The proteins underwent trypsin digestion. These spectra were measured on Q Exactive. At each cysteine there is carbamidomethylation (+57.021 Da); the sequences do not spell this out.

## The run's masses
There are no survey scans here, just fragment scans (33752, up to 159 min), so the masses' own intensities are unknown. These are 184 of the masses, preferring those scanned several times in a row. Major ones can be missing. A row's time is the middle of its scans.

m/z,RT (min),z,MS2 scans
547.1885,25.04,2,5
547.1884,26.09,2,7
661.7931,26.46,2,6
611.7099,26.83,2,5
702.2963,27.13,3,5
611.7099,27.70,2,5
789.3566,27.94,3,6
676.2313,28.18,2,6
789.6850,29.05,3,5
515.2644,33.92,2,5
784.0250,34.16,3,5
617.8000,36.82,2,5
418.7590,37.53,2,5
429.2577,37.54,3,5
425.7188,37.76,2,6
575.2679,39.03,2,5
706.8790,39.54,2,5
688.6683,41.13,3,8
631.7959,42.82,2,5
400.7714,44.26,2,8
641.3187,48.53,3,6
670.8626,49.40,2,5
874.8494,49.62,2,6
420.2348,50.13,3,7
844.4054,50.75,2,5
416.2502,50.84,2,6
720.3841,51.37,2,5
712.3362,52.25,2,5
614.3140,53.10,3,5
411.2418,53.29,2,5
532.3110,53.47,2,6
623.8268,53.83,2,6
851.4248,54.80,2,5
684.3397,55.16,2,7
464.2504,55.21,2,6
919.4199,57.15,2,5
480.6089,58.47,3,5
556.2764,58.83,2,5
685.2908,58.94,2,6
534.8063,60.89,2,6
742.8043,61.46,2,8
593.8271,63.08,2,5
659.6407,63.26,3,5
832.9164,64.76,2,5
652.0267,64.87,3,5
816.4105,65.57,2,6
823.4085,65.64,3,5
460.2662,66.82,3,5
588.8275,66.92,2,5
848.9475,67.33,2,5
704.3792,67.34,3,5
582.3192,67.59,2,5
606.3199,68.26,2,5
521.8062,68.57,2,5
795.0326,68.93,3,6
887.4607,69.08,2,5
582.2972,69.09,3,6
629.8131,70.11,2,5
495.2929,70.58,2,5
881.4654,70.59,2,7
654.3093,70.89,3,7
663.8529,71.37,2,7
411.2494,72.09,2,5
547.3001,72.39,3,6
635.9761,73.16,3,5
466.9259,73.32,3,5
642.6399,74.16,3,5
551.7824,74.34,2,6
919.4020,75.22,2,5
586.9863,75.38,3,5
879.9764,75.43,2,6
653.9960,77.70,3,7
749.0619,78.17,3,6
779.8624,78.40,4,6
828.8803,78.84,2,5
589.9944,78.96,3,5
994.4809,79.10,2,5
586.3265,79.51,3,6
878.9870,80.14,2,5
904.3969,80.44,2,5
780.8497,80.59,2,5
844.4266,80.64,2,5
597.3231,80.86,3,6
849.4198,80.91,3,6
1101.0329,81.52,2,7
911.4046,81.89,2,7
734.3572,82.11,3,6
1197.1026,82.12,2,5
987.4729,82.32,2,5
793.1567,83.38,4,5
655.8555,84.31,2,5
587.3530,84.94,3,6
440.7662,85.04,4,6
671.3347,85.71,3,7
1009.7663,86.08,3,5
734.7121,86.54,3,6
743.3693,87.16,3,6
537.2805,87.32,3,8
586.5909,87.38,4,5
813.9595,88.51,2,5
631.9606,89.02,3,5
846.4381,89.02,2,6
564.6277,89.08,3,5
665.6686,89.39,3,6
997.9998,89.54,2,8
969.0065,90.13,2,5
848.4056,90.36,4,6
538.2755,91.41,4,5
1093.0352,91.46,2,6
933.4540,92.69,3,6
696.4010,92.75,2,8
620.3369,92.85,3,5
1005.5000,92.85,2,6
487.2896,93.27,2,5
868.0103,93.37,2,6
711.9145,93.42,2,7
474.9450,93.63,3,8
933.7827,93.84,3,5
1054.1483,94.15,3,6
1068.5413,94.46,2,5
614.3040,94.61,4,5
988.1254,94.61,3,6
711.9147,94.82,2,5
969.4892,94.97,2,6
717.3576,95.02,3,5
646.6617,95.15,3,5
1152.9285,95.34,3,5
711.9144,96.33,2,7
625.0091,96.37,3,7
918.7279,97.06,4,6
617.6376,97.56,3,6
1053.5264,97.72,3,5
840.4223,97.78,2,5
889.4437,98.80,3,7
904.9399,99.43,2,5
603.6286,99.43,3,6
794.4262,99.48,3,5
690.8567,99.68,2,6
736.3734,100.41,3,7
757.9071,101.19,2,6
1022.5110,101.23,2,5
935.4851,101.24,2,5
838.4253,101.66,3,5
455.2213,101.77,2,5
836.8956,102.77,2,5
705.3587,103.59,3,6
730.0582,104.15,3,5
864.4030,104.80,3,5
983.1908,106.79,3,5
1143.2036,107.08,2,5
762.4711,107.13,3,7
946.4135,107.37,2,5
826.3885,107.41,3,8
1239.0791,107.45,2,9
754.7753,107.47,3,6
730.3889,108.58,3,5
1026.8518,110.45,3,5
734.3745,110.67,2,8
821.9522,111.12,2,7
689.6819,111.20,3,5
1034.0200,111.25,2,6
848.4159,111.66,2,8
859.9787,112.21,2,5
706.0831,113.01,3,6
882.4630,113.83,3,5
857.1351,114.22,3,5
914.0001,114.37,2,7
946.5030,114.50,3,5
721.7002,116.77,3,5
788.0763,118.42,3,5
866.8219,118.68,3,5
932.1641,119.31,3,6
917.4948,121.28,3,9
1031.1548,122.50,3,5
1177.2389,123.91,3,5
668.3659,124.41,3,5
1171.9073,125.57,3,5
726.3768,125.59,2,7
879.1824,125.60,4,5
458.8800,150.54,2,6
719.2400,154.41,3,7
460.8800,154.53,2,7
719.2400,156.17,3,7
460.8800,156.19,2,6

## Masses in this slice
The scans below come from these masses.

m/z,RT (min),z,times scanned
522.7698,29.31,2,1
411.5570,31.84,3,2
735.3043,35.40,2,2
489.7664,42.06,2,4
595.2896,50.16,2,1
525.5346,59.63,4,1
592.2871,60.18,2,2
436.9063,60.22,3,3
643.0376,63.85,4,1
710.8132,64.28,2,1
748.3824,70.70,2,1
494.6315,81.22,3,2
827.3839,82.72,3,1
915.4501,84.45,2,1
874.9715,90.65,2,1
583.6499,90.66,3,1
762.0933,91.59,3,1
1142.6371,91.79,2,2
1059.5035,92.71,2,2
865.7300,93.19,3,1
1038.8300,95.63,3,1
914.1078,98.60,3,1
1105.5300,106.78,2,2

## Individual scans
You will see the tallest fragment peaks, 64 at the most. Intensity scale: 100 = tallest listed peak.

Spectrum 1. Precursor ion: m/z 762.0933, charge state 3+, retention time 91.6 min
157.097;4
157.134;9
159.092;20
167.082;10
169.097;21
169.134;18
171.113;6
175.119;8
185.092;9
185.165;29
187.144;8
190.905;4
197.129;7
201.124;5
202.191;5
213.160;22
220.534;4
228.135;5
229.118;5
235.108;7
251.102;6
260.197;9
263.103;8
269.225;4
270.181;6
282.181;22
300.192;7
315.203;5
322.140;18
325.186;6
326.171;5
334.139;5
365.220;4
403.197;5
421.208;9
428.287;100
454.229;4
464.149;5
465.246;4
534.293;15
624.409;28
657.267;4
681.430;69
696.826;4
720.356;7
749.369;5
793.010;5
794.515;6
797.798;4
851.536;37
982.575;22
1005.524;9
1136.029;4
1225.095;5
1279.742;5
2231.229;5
Proposed sequence: IVSYAVSGVEPSIMGIGPVPAIK
Probability: 99%
Also possible: -
Peak annotations:
mz,ion
157.097,GV internal
167.082,PS-H2O internal
169.097,PA internal
169.134,PV-CO internal
171.113,AV internal
185.092,PS internal
185.165,a2+
197.129,PV internal
201.124,SI internal
213.160,b2+
228.135,GIG internal
229.118,VE internal
235.108,YA internal
251.102,SY internal
260.197,y2+
282.181,b3-H2O+
300.192,b3+
322.140,SYA internal
325.186,GIGP internal
326.171,VEP internal
365.220,PVPA internal
421.208,VSYA internal
428.287,y4+
534.293,b5+
624.409,y6+
681.430,y7+
794.515,y8+
851.536,y9+
982.575,y10+
1005.524,b10+
1279.742,y13+

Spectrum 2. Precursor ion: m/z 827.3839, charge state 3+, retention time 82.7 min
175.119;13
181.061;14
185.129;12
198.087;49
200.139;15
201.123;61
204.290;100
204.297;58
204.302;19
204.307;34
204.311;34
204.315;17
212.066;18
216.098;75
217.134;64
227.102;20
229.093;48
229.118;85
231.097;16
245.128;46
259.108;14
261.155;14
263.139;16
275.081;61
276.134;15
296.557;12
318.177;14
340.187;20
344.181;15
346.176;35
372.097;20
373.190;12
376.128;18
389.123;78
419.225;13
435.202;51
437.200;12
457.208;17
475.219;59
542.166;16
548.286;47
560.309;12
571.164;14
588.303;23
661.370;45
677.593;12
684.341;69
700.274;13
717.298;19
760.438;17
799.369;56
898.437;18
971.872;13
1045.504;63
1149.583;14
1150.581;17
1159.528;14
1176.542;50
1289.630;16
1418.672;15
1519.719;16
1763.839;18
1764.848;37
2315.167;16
Proposed sequence: TNCNNIPFTEIMFVDHQTGNK
Probability: 99%
Also possible: -
Peak annotations:
mz,ion
198.087,b2-H2O+
216.098,b2+
261.155,y2+
318.177,y3+
344.181,TEI internal
346.176,PFT internal
376.128,b3+
389.123,NCN internal
419.225,y4+
475.219,PFTE internal
588.303,PFTEI internal
684.341,y6+
700.274,b6-NH3+
717.298,b6+
799.369,y7+
898.437,y8+
1045.504,y9+
1159.528,y10-NH3+
1176.542,y10+
1289.630,y11+
1418.672,y12+
1519.719,y13+
1763.839,y15+
1764.848,y15+ isotope
Probable second peptide in the scan: VEFQDCLVLLCQK (2+), giving b2+ 229.118, y3+ 435.202, y4+ 548.286, y5+ 661.370, y6+ 760.438

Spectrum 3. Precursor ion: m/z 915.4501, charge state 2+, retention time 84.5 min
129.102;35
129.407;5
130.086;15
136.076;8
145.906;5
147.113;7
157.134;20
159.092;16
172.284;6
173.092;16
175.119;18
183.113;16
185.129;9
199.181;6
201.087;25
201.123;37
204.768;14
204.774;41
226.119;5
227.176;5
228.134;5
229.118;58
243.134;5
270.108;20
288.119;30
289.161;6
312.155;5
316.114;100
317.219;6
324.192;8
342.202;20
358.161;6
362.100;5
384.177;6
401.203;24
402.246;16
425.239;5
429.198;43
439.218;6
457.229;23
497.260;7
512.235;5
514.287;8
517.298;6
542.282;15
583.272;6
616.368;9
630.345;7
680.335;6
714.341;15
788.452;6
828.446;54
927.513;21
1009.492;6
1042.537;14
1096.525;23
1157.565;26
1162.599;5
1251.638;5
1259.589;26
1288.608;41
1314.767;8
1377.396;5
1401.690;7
Proposed sequence: AEDLIMDDVPDVAEAVK
Probability: 99%
Also possible: -
Peak annotations:
mz,ion
129.102,y1-H2O+
130.086,y1-NH3+
147.113,y1+
173.092,a2+
199.181,LI-CO internal
201.087,b2+
201.123,DL-CO internal
227.176,LI internal
229.118,DL internal
288.119,a3+
312.155,DVP internal
316.114,b3+
317.219,y3+
342.202,DLI internal
358.161,EDL internal
362.100,MDD internal
401.203,a4+
429.198,b4+
512.235,PDVAE internal
514.287,a5+
517.298,y5+
542.282,b5+
583.272,PDVAEA internal
616.368,y6+
828.446,y8+
927.513,y9+
1042.537,y10+
1157.565,y11+
1288.608,y12+
1401.690,y13+

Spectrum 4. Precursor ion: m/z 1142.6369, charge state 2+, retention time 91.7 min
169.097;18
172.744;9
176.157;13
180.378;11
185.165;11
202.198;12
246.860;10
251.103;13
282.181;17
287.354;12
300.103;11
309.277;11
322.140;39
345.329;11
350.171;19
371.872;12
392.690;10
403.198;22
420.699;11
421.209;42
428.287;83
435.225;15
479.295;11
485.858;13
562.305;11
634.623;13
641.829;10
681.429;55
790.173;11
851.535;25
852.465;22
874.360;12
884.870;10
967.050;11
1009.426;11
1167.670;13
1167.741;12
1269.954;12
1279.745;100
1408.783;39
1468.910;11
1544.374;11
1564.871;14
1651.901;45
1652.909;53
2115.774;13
Same neutral mass as scan 1, at another charge and at about the same time. Shared peaks include scan 1's y4+, y7+, y9+ and y13+.
Proposed sequence: IVSYAVSGVEPSIMGIGPVPAIK
Probability: 90%
Also possible: -
Peak annotations:
mz,ion
169.097,PA internal
185.165,a2+
251.103,SY internal
282.181,b3-H2O+
322.140,SYA internal
350.171,VSY internal
421.209,VSYA internal
428.287,y4+
681.429,y7+
851.535,y9+
1279.745,y13+
1408.783,y14+
1564.871,y16+
1651.901,y17+
1652.909,y17+ isotope

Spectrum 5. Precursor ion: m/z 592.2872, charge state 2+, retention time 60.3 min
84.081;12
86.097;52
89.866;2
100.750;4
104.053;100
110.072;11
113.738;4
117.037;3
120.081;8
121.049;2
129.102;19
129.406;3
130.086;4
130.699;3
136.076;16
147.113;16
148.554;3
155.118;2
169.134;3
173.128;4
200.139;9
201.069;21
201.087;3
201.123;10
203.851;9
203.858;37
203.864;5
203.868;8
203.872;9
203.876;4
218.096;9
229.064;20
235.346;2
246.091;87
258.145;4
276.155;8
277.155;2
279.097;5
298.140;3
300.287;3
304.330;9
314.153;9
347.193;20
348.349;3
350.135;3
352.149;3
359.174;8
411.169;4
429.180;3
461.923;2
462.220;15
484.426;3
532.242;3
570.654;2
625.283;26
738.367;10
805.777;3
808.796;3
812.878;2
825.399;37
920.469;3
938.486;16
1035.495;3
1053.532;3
Proposed sequence: MNISLYDAEK
Probability: 99%
Also possible: -
Peak annotations:
mz,ion
84.081,Imm-K-NH3
86.097,Imm-L/I
104.053,Imm-M
129.102,y1-H2O+
130.086,y1-NH3+
136.076,Imm-Y
147.113,y1+
173.128,IS-CO internal
201.087,AE internal
201.123,IS internal
218.096,a2+
229.064,b2-NH3+
246.091,b2+
258.145,y2-H2O+
276.155,y2+
277.155,LY internal
279.097,YD internal
347.193,y3+
350.135,YDA internal
359.174,b3+
429.180,b4-NH3+
462.220,y4+
625.283,y5+
738.367,y6+
825.399,y7+
920.469,y8-H2O+
938.486,y8+
1035.495,y9-NH3+

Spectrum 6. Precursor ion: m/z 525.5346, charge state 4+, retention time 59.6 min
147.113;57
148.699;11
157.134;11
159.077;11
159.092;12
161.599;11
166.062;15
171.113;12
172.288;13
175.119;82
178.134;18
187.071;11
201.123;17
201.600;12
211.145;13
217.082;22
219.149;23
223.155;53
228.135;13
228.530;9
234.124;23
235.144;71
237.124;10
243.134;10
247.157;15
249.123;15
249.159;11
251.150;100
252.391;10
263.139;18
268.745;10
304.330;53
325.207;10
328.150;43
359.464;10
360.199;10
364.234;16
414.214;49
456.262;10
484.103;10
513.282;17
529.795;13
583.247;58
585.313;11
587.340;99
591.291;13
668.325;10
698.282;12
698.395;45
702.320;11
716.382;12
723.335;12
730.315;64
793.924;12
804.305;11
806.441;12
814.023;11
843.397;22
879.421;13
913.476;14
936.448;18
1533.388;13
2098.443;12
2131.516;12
Proposed sequence: no reliable match

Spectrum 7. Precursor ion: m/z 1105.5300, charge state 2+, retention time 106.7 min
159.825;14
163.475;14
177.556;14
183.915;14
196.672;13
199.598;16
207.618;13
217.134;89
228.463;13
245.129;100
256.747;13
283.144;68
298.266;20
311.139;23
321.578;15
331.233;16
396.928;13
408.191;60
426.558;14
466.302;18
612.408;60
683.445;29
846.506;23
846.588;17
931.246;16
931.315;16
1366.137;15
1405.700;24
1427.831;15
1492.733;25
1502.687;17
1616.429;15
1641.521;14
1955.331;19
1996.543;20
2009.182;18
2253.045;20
Proposed sequence: FYPFYSEEDWYAPIAALK
Probability: 90%
Also possible: -
Peak annotations:
mz,ion
283.144,a2+
311.139,b2+
331.233,y3+
408.191,b3+
466.302,PIAAL internal
612.408,y6+
683.445,y7+
846.506,y8+
1405.700,y12+
1492.733,y13+

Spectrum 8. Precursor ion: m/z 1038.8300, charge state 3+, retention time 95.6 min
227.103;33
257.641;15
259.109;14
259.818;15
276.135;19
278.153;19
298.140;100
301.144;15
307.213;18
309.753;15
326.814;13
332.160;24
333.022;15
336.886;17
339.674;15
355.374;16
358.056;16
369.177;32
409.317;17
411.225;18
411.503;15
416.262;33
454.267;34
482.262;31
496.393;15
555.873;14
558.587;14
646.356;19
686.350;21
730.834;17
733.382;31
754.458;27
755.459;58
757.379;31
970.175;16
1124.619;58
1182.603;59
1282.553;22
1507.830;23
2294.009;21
Proposed sequence: no peptide assigned
Some peaks fit a peptide that may have been co-isolated: RMVQQNPQSLPLLLQQLGQANPQLLQR (3+), giving y3+ 416.262, y6+ 754.458, b6+ 757.379, y10+ 1124.619, b10+ 1182.603

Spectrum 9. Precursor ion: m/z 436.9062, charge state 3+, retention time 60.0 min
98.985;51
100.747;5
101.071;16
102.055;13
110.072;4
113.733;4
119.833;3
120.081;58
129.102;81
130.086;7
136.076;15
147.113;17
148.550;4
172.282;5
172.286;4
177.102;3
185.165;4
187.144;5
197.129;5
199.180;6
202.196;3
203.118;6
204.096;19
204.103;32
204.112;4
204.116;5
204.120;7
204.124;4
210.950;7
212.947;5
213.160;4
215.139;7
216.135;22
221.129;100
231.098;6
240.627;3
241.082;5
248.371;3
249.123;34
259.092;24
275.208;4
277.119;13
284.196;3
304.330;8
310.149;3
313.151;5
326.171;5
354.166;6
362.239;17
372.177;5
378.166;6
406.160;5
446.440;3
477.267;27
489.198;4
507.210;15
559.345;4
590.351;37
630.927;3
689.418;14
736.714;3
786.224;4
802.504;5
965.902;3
Proposed sequence: TFEEIVLDSKK
Probability: 99%
Also possible: -
Peak annotations:
mz,ion
102.055,Imm-E
120.081,Imm-F
129.102,y1-H2O+
130.086,y1-NH3+
147.113,y1+
185.165,IV-CO internal
213.160,IV internal
216.135,SK internal
221.129,a2+
231.098,EE-CO internal
241.082,EE-H2O internal
249.123,b2+
259.092,EE internal
275.208,y2+
277.119,FE internal
354.166,EEI-H2O internal
362.239,y3+
372.177,EEI internal
378.166,b3+
406.160,FEE internal
477.267,y4+
489.198,b4-H2O+
507.210,b4+
590.351,y5+
689.418,y6+
802.504,y7+

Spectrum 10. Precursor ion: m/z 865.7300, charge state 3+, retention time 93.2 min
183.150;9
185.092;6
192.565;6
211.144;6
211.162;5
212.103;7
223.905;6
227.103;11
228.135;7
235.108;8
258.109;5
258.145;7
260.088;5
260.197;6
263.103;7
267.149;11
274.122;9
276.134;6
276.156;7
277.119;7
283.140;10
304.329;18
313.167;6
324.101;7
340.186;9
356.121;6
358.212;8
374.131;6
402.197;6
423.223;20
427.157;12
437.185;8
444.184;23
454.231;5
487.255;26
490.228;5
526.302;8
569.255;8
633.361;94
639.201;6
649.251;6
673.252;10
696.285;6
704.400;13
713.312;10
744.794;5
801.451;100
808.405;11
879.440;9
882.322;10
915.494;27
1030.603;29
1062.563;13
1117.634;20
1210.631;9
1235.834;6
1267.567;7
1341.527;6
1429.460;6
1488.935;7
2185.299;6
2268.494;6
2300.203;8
Proposed sequence: GSNNANDPELNSGDFFNPAPLFEK via the M+1 peak
Probability: 55%
Also possible: GSNNANDPELN[Deamidated]SGDFFNPAPLFEK, probability 30%; other, probability 15%
Peak annotations for the first candidate:
mz,ion
183.150,PL-CO internal
211.144,PL internal
212.103,NP internal
227.103,PE internal
228.135,LN internal
235.108,DF-CO internal
258.145,y2-H2O+
260.088,SGD internal
263.103,DF internal
276.156,y2+
277.119,FE internal
283.140,NPA internal
340.186,PEL internal
356.121,b4-NH3+
358.212,PLF internal
374.131,NSGD internal
423.223,y3+
427.157,b5-NH3+
444.184,b5+
454.231,PELN internal
487.255,PLFE internal
526.302,PAPLF internal
633.361,y5+
673.252,b7+
704.400,y6+
801.451,y7+
882.322,b9-NH3+
915.494,y8+
1062.563,y9+

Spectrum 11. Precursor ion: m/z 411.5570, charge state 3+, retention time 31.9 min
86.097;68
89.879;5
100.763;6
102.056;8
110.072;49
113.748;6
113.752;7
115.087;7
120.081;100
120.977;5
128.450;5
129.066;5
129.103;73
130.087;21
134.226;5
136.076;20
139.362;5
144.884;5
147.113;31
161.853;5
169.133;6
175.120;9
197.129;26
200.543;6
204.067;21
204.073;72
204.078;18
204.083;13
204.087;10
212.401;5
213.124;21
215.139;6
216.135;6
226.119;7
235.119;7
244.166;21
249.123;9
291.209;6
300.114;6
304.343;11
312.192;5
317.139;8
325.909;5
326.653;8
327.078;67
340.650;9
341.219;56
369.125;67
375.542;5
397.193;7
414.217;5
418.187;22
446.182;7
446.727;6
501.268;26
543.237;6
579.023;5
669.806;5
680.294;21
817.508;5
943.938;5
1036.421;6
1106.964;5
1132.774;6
Proposed sequence: CREPHLVPPK
Probability: 99%
Also possible: -
Peak annotations:
mz,ion
86.097,Imm-L/I
102.056,Imm-E
110.072,Imm-H
129.103,y1-H2O+
130.087,y1-NH3+
147.113,y1+
244.166,y2+
300.114,b2-NH3+
317.139,b2+
340.650,b5++
341.219,y3+
397.193,b6++
418.187,a3+
446.182,b3+
446.727,b7++
543.237,b4+
680.294,b5+

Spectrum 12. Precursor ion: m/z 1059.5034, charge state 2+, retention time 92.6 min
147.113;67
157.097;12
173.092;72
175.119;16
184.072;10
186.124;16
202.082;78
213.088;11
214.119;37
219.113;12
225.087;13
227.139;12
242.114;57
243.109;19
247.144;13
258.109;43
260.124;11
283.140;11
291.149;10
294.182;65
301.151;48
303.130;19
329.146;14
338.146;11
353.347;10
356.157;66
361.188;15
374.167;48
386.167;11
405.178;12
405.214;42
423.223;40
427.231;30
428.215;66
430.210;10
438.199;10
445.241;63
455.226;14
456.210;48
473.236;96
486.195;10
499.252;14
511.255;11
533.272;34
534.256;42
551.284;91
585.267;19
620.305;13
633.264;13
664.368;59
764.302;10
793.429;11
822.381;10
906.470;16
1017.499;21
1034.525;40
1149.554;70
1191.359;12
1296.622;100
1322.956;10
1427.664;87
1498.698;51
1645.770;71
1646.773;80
Proposed sequence: ATSNVFAMFDQNQIQEFK
Probability: 99%
Also possible: -
Peak annotations:
mz,ion
147.113,y1+
173.092,b2+
184.072,SN-H2O internal
186.124,NV-CO internal
202.082,SN internal
214.119,NV internal
219.113,FA internal
242.114,b3-H2O+
243.109,QN internal
247.144,VF internal
258.109,QE internal
260.124,b3+
283.140,SNV-H2O internal
294.182,y2+
301.151,SNV internal
303.130,TSN internal
356.157,b4-H2O+
361.188,NVF internal
374.167,b4+
405.178,QEF internal
405.214,y3-H2O+
423.223,y3+
445.241,a5+
455.226,b5-H2O+
456.210,b5-NH3+
473.236,b5+
486.195,DQNQ internal
499.252,QIQE internal
533.272,y4-H2O+
534.256,y4-NH3+
551.284,y4+
620.305,b6+
664.368,y5+
822.381,b8+
906.470,y7+
1017.499,y8-NH3+
1034.525,y8+
1149.554,y9+
1296.622,y10+
1427.664,y11+
1498.698,y12+
1645.770,y13+
1646.773,y13+ isotope

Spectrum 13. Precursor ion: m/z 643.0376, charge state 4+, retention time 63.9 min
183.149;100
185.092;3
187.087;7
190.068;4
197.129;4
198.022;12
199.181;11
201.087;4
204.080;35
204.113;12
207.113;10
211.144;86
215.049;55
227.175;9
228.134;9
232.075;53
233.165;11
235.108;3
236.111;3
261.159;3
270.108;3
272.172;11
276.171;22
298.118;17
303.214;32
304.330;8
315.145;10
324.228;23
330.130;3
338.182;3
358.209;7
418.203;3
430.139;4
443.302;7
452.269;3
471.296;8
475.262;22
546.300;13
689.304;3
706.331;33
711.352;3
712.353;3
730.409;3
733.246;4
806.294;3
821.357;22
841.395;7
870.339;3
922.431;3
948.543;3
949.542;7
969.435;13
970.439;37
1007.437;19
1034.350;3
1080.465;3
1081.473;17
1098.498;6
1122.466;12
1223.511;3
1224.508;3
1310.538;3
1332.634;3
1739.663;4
Proposed sequence: ACPLIFKPDGCSTDWDCAGDRK
Probability: 99%
Also possible: -
Peak annotations:
mz,ion
204.080,a2+
232.075,b2+
270.108,PDG internal
303.214,y2+
324.228,PLI internal
430.139,PDGC internal
471.296,PLIF internal
475.262,y4+
546.300,y5+
689.304,y6-NH3+
706.331,y6+
821.357,y7+
870.339,y15++
1007.437,y8+
1122.466,y9+
1223.511,y10+
1224.508,y10+ isotope
1310.538,y11+
1739.663,y15+

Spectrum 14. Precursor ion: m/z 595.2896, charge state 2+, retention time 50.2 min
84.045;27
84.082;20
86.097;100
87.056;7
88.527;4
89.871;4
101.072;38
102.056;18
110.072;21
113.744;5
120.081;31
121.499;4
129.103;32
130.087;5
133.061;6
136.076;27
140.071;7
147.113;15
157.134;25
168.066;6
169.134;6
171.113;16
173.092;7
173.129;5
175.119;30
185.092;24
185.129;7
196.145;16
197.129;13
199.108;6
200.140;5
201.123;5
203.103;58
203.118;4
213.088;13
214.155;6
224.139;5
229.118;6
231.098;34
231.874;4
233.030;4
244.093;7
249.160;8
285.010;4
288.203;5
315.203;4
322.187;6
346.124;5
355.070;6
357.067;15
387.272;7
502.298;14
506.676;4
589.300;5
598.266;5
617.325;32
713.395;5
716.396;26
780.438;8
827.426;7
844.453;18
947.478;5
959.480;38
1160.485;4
Proposed sequence: TEDQVDDVLR
Probability: 99%
Also possible: -
Peak annotations:
mz,ion
84.045,Imm-E-H2O
86.097,Imm-L/I
101.072,Imm-Q
102.056,Imm-E
175.119,y1+
203.103,a2+
213.088,b2-H2O+
231.098,b2+
244.093,DQ internal
288.203,y2+
346.124,b3+
387.272,y3+
502.298,y4+
617.325,y5+
716.396,y6+
827.426,y7-NH3+
844.453,y7+
959.480,y8+

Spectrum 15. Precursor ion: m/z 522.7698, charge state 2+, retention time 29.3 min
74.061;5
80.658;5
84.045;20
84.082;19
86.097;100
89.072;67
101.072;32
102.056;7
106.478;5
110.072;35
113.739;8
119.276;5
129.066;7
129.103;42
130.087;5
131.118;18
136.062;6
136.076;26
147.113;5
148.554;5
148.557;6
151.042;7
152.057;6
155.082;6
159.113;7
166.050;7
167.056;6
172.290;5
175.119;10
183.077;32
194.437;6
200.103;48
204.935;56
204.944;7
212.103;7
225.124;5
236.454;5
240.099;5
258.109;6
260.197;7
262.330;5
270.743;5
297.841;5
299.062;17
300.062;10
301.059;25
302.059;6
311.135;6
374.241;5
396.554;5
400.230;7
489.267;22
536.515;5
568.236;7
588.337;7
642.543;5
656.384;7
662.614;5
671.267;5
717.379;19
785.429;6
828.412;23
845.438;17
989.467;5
Proposed sequence: AQQEVDNLK
Probability: 99%
Also possible: -
Peak annotations:
mz,ion
84.045,Imm-E-H2O
84.082,Imm-K-NH3
86.097,Imm-L/I
101.072,Imm-Q
102.056,Imm-E
129.103,y1-H2O+
130.087,y1-NH3+
147.113,y1+
183.077,b2-NH3+
200.103,b2+
260.197,y2+
311.135,b3-NH3+
374.241,y3+
489.267,y4+
588.337,y5+
717.379,y6+
828.412,y7-NH3+
845.438,y7+

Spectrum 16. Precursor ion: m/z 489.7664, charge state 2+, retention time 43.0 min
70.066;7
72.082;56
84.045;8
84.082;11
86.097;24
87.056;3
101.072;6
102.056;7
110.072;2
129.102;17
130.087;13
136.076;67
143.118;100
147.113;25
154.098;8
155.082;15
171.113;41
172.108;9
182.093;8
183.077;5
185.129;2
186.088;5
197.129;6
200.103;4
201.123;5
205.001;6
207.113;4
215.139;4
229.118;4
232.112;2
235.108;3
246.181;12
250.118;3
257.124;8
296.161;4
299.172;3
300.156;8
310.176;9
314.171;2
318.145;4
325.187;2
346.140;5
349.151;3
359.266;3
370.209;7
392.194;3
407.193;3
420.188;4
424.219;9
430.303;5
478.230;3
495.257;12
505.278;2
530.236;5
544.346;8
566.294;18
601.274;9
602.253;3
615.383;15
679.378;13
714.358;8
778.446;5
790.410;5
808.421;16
Proposed sequence: AVELAANYK
Probability: 99%
Also possible: -
Peak annotations:
mz,ion
72.082,Imm-V
84.045,Imm-E-H2O
84.082,Imm-K-NH3
86.097,Imm-L/I
87.056,Imm-N
102.056,Imm-E
129.102,y1-H2O+
130.087,y1-NH3+
136.076,Imm-Y
143.118,a2+
147.113,y1+
171.113,b2+
185.129,LA internal
186.088,AN internal
201.123,VE-CO internal
229.118,VE internal
257.124,AAN internal
296.161,ELA-H2O internal
300.156,b3+
310.176,y2+
314.171,ELA internal
349.151,ANY internal
370.209,LAAN internal
407.193,y3-NH3+
420.188,AANY internal
424.219,y3+
478.230,y4-NH3+
495.257,y4+
566.294,y5+
679.378,y6+
790.410,y7-H2O+
808.421,y7+

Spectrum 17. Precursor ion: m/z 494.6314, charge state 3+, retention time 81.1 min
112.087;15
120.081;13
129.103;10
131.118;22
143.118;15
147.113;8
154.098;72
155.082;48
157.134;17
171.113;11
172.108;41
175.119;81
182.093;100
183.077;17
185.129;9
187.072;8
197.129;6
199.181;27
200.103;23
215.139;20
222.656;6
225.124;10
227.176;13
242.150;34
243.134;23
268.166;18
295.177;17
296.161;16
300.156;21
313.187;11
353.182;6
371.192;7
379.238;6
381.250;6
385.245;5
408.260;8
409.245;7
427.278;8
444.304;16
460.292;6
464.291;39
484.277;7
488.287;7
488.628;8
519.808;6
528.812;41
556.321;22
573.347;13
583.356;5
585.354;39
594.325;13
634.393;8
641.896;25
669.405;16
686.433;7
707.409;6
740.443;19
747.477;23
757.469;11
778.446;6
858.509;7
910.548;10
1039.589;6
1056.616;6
Proposed sequence: QAILEGLAIELRR
Probability: 99%
Also possible: -
Peak annotations:
mz,ion
112.087,Imm-R-NH3
143.118,GL-CO internal
157.134,AI-CO internal
171.113,GL internal
172.108,a2+
175.119,y1+
182.093,b2-H2O+
183.077,b2-NH3+
185.129,AI internal
187.072,EG internal
199.181,IL-CO internal
200.103,b2+
215.139,LE-CO internal
222.656,y3++
225.124,LE-H2O internal
227.176,IL internal
242.150,GLA internal
243.134,LE internal
295.177,b3-H2O+
296.161,b3-NH3+
300.156,LEG internal
313.187,b3+
371.192,EGLA internal
379.238,y6++
408.260,b4-H2O+
409.245,b4-NH3+
427.278,y3-NH3+
444.304,y3+
464.291,y8++
488.628,precursor-H2O+++
519.808,y9-H2O++
528.812,y9++
556.321,y4-NH3+
573.347,y4+
585.354,y10++
594.325,b6-H2O+
641.896,y11++
669.405,y5-NH3+
686.433,y5+
707.409,b7-H2O+
740.443,y6-NH3+
757.469,y6+
778.446,b8-H2O+
910.548,y8-NH3+
1039.589,y9-NH3+
1056.616,y9+

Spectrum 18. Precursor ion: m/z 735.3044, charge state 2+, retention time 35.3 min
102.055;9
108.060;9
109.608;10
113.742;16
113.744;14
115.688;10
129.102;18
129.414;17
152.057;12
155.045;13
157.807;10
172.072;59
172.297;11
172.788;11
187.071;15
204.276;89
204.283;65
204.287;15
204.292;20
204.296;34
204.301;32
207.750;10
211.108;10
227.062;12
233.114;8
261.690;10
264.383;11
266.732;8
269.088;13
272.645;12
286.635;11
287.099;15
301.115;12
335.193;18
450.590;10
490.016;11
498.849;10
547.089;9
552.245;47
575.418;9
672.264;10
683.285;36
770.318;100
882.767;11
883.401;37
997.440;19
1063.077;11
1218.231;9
Proposed sequence: NGDGENLSMGCSTK
Probability: 99%
Also possible: -
Peak annotations:
mz,ion
102.055,Imm-E
129.102,y1-H2O+
155.045,b2-NH3+
172.072,b2+
269.088,b3-H2O+
287.099,b3+
301.115,GEN internal
335.193,y3+
552.245,y5+
683.285,y6+
770.318,y7+
883.401,y8+
997.440,y9+

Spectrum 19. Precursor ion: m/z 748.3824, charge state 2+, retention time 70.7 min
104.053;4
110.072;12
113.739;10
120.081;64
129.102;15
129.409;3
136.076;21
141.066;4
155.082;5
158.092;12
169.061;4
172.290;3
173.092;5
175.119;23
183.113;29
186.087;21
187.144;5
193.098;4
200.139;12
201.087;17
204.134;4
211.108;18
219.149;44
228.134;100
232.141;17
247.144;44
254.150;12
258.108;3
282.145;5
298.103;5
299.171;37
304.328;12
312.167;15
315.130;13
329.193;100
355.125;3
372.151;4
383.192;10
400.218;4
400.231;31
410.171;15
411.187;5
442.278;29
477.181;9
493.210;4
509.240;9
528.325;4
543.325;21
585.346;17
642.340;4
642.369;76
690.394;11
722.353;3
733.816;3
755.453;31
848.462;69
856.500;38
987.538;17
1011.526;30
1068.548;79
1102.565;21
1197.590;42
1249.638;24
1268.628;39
Proposed sequence: LNAEGYTGFTLPGR
Probability: 99%
Also possible: -
Peak annotations:
mz,ion
120.081,Imm-F
136.076,Imm-Y
155.082,PG internal
158.092,y1-NH3+
173.092,AE-CO internal
175.119,y1+
186.087,NA internal
200.139,a2+
201.087,AE internal
211.108,b2-NH3+
228.134,b2+
232.141,y2+
258.108,AEG internal
282.145,b3-NH3+
299.171,b3+
312.167,y3-NH3+
315.130,NAE internal
329.193,y3+
372.151,NAEG internal
411.187,b4-NH3+
442.278,y4+
543.325,y5+
690.394,y6+
848.462,y8+
1011.526,y9+
1068.548,y10+
1197.590,y11+
1268.628,y12+

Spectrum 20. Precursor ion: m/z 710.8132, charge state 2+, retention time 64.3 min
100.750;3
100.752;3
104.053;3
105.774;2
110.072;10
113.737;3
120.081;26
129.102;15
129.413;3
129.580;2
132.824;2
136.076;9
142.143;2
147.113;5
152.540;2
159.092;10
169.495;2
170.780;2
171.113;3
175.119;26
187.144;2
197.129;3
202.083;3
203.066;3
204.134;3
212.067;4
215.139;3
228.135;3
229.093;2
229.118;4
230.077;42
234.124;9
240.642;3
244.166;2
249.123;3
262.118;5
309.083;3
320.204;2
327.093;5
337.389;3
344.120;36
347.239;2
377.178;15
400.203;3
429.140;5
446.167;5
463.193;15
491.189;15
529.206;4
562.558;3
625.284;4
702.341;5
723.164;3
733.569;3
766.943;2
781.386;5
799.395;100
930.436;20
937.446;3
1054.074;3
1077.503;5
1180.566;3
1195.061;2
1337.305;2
Proposed sequence: DNNFMPPLDSDR
Probability: 99%
Also possible: -
Peak annotations:
mz,ion
104.053,Imm-M
120.081,Imm-F
175.119,y1+
202.083,a2+
203.066,DS internal
212.067,b2-H2O+
229.093,NN internal
229.118,LD internal
230.077,b2+
234.124,NF-CO internal
262.118,NF internal
327.093,b3-NH3+
344.120,b3+
377.178,y3+
400.203,y7++
463.193,a4+
491.189,b4+
625.284,PPLDSD internal
702.341,y6+
781.386,y7-H2O+
799.395,y7+
930.436,y8+
1077.503,y9+

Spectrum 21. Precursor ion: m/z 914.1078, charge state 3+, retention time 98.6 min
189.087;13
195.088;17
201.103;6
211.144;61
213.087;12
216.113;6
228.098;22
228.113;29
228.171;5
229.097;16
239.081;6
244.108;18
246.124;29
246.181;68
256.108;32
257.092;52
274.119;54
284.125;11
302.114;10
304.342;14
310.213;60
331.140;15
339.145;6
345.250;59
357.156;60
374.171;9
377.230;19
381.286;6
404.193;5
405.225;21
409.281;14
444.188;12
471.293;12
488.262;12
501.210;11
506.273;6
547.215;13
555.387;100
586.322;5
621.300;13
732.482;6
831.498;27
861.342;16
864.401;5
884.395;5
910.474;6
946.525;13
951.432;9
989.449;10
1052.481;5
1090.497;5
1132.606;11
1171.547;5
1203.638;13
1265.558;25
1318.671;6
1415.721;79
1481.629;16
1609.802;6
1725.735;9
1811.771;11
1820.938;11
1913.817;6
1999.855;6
Proposed sequence: WSTSGWDTPLGHPDAWDFEPIVVK
Probability: 99%
Also possible: -
Peak annotations:
mz,ion
189.087,ST internal
195.088,GH internal
211.144,PL internal
213.087,PD internal
216.113,GW-CO internal
228.171,y2-H2O+
244.108,GW internal
246.124,a2+
246.181,y2+
256.108,b2-H2O+
274.119,b2+
284.125,PDA internal
302.114,WD internal
310.213,PIV internal
331.140,SGW internal
345.250,y3+
357.156,b3-H2O+
374.171,FEP internal
405.225,PLGH internal
409.281,PIVV internal
444.188,b4-H2O+
501.210,b5-H2O+
555.387,y5+
831.498,y7+
910.474,y16++
946.525,y8+
1132.606,y9+
1203.638,y10+
1318.671,y11+
1415.721,y12+
1609.802,y14+

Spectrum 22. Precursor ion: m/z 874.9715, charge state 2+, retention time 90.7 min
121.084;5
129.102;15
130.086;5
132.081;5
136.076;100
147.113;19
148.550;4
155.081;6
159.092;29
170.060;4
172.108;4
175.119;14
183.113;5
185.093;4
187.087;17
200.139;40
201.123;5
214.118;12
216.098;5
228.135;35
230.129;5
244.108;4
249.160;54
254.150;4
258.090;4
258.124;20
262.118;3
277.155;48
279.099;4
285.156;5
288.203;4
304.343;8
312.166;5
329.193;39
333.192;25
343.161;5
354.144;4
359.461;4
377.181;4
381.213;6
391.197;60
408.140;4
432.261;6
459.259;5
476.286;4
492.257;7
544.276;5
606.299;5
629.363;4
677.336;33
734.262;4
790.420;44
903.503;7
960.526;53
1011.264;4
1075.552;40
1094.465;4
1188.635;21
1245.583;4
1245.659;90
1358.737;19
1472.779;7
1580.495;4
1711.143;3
Proposed sequence: YLNIGLDGIIANYPGR
Probability: 99%
Also possible: -
Peak annotations:
mz,ion
136.076,Imm-Y
155.081,PG internal
175.119,y1+
200.139,LN-CO internal
228.135,LN internal
249.160,a2+
277.155,b2+
285.156,NIG internal
312.166,y3-NH3+
329.193,y3+
343.161,GLDG internal
391.197,b3+
492.257,y4+
544.276,b5-NH3+
606.299,y5+
677.336,y6+
790.420,y7+
903.503,y8+
960.526,y9+
1075.552,y10+
1188.635,y11+
1245.659,y12+
1358.737,y13+
1472.779,y14+

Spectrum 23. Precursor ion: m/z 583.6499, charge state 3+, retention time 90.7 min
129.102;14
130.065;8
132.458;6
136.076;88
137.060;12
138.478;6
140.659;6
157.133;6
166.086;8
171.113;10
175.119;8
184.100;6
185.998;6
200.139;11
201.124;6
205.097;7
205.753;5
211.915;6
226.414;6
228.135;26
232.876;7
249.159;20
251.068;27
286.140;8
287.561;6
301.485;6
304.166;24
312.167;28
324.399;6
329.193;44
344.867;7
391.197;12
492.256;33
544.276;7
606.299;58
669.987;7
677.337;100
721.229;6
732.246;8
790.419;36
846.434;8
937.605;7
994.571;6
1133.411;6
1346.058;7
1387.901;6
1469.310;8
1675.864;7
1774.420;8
The same neutral mass as scan 22, in a different charge state and at about the same time. Shared peaks include scan 22's b3+, y1+, y3+, y4+, y5+, y6+ and y7+.
Proposed sequence: YLNIGLDGIIANYPGR
Probability: 99%
Also possible: -
Peak annotations:
mz,ion
136.076,Imm-Y
171.113,IG internal
175.119,y1+
200.139,LN-CO internal
228.135,LN internal
249.159,a2+
286.140,GLD internal
312.167,y3-NH3+
329.193,y3+
391.197,b3+
492.256,y4+
544.276,b5-NH3+
606.299,y5+
677.337,y6+
790.419,y7+
846.434,b8+

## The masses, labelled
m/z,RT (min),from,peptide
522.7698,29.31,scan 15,AQQEVDNLK
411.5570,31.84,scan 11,CREPHLVPPK
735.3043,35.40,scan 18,NGDGENLSMGCSTK
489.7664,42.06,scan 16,AVELAANYK
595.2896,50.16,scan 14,TEDQVDDVLR
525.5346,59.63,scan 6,unlabelled
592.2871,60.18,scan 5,MNISLYDAEK
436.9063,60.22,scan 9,TFEEIVLDSKK
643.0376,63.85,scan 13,ACPLIFKPDGCSTDWDCAGDRK
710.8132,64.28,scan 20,DNNFMPPLDSDR
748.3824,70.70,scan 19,LNAEGYTGFTLPGR
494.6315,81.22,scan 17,QAILEGLAIELRR
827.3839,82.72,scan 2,TNCNNIPFTEIMFVDHQTGNK
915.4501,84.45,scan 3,AEDLIMDDVPDVAEAVK
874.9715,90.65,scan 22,YLNIGLDGIIANYPGR
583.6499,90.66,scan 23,YLNIGLDGIIANYPGR
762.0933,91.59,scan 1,IVSYAVSGVEPSIMGIGPVPAIK
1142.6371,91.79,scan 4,IVSYAVSGVEPSIMGIGPVPAIK
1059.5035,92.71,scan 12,ATSNVFAMFDQNQIQEFK
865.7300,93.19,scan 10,GSNNANDPELNSGDFFNPAPLFEK via the M+1 peak (uncertain)
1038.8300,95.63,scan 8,unlabelled
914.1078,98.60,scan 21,WSTSGWDTPLGHPDAWDFEPIVVK
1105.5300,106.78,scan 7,FYPFYSEEDWYAPIAALK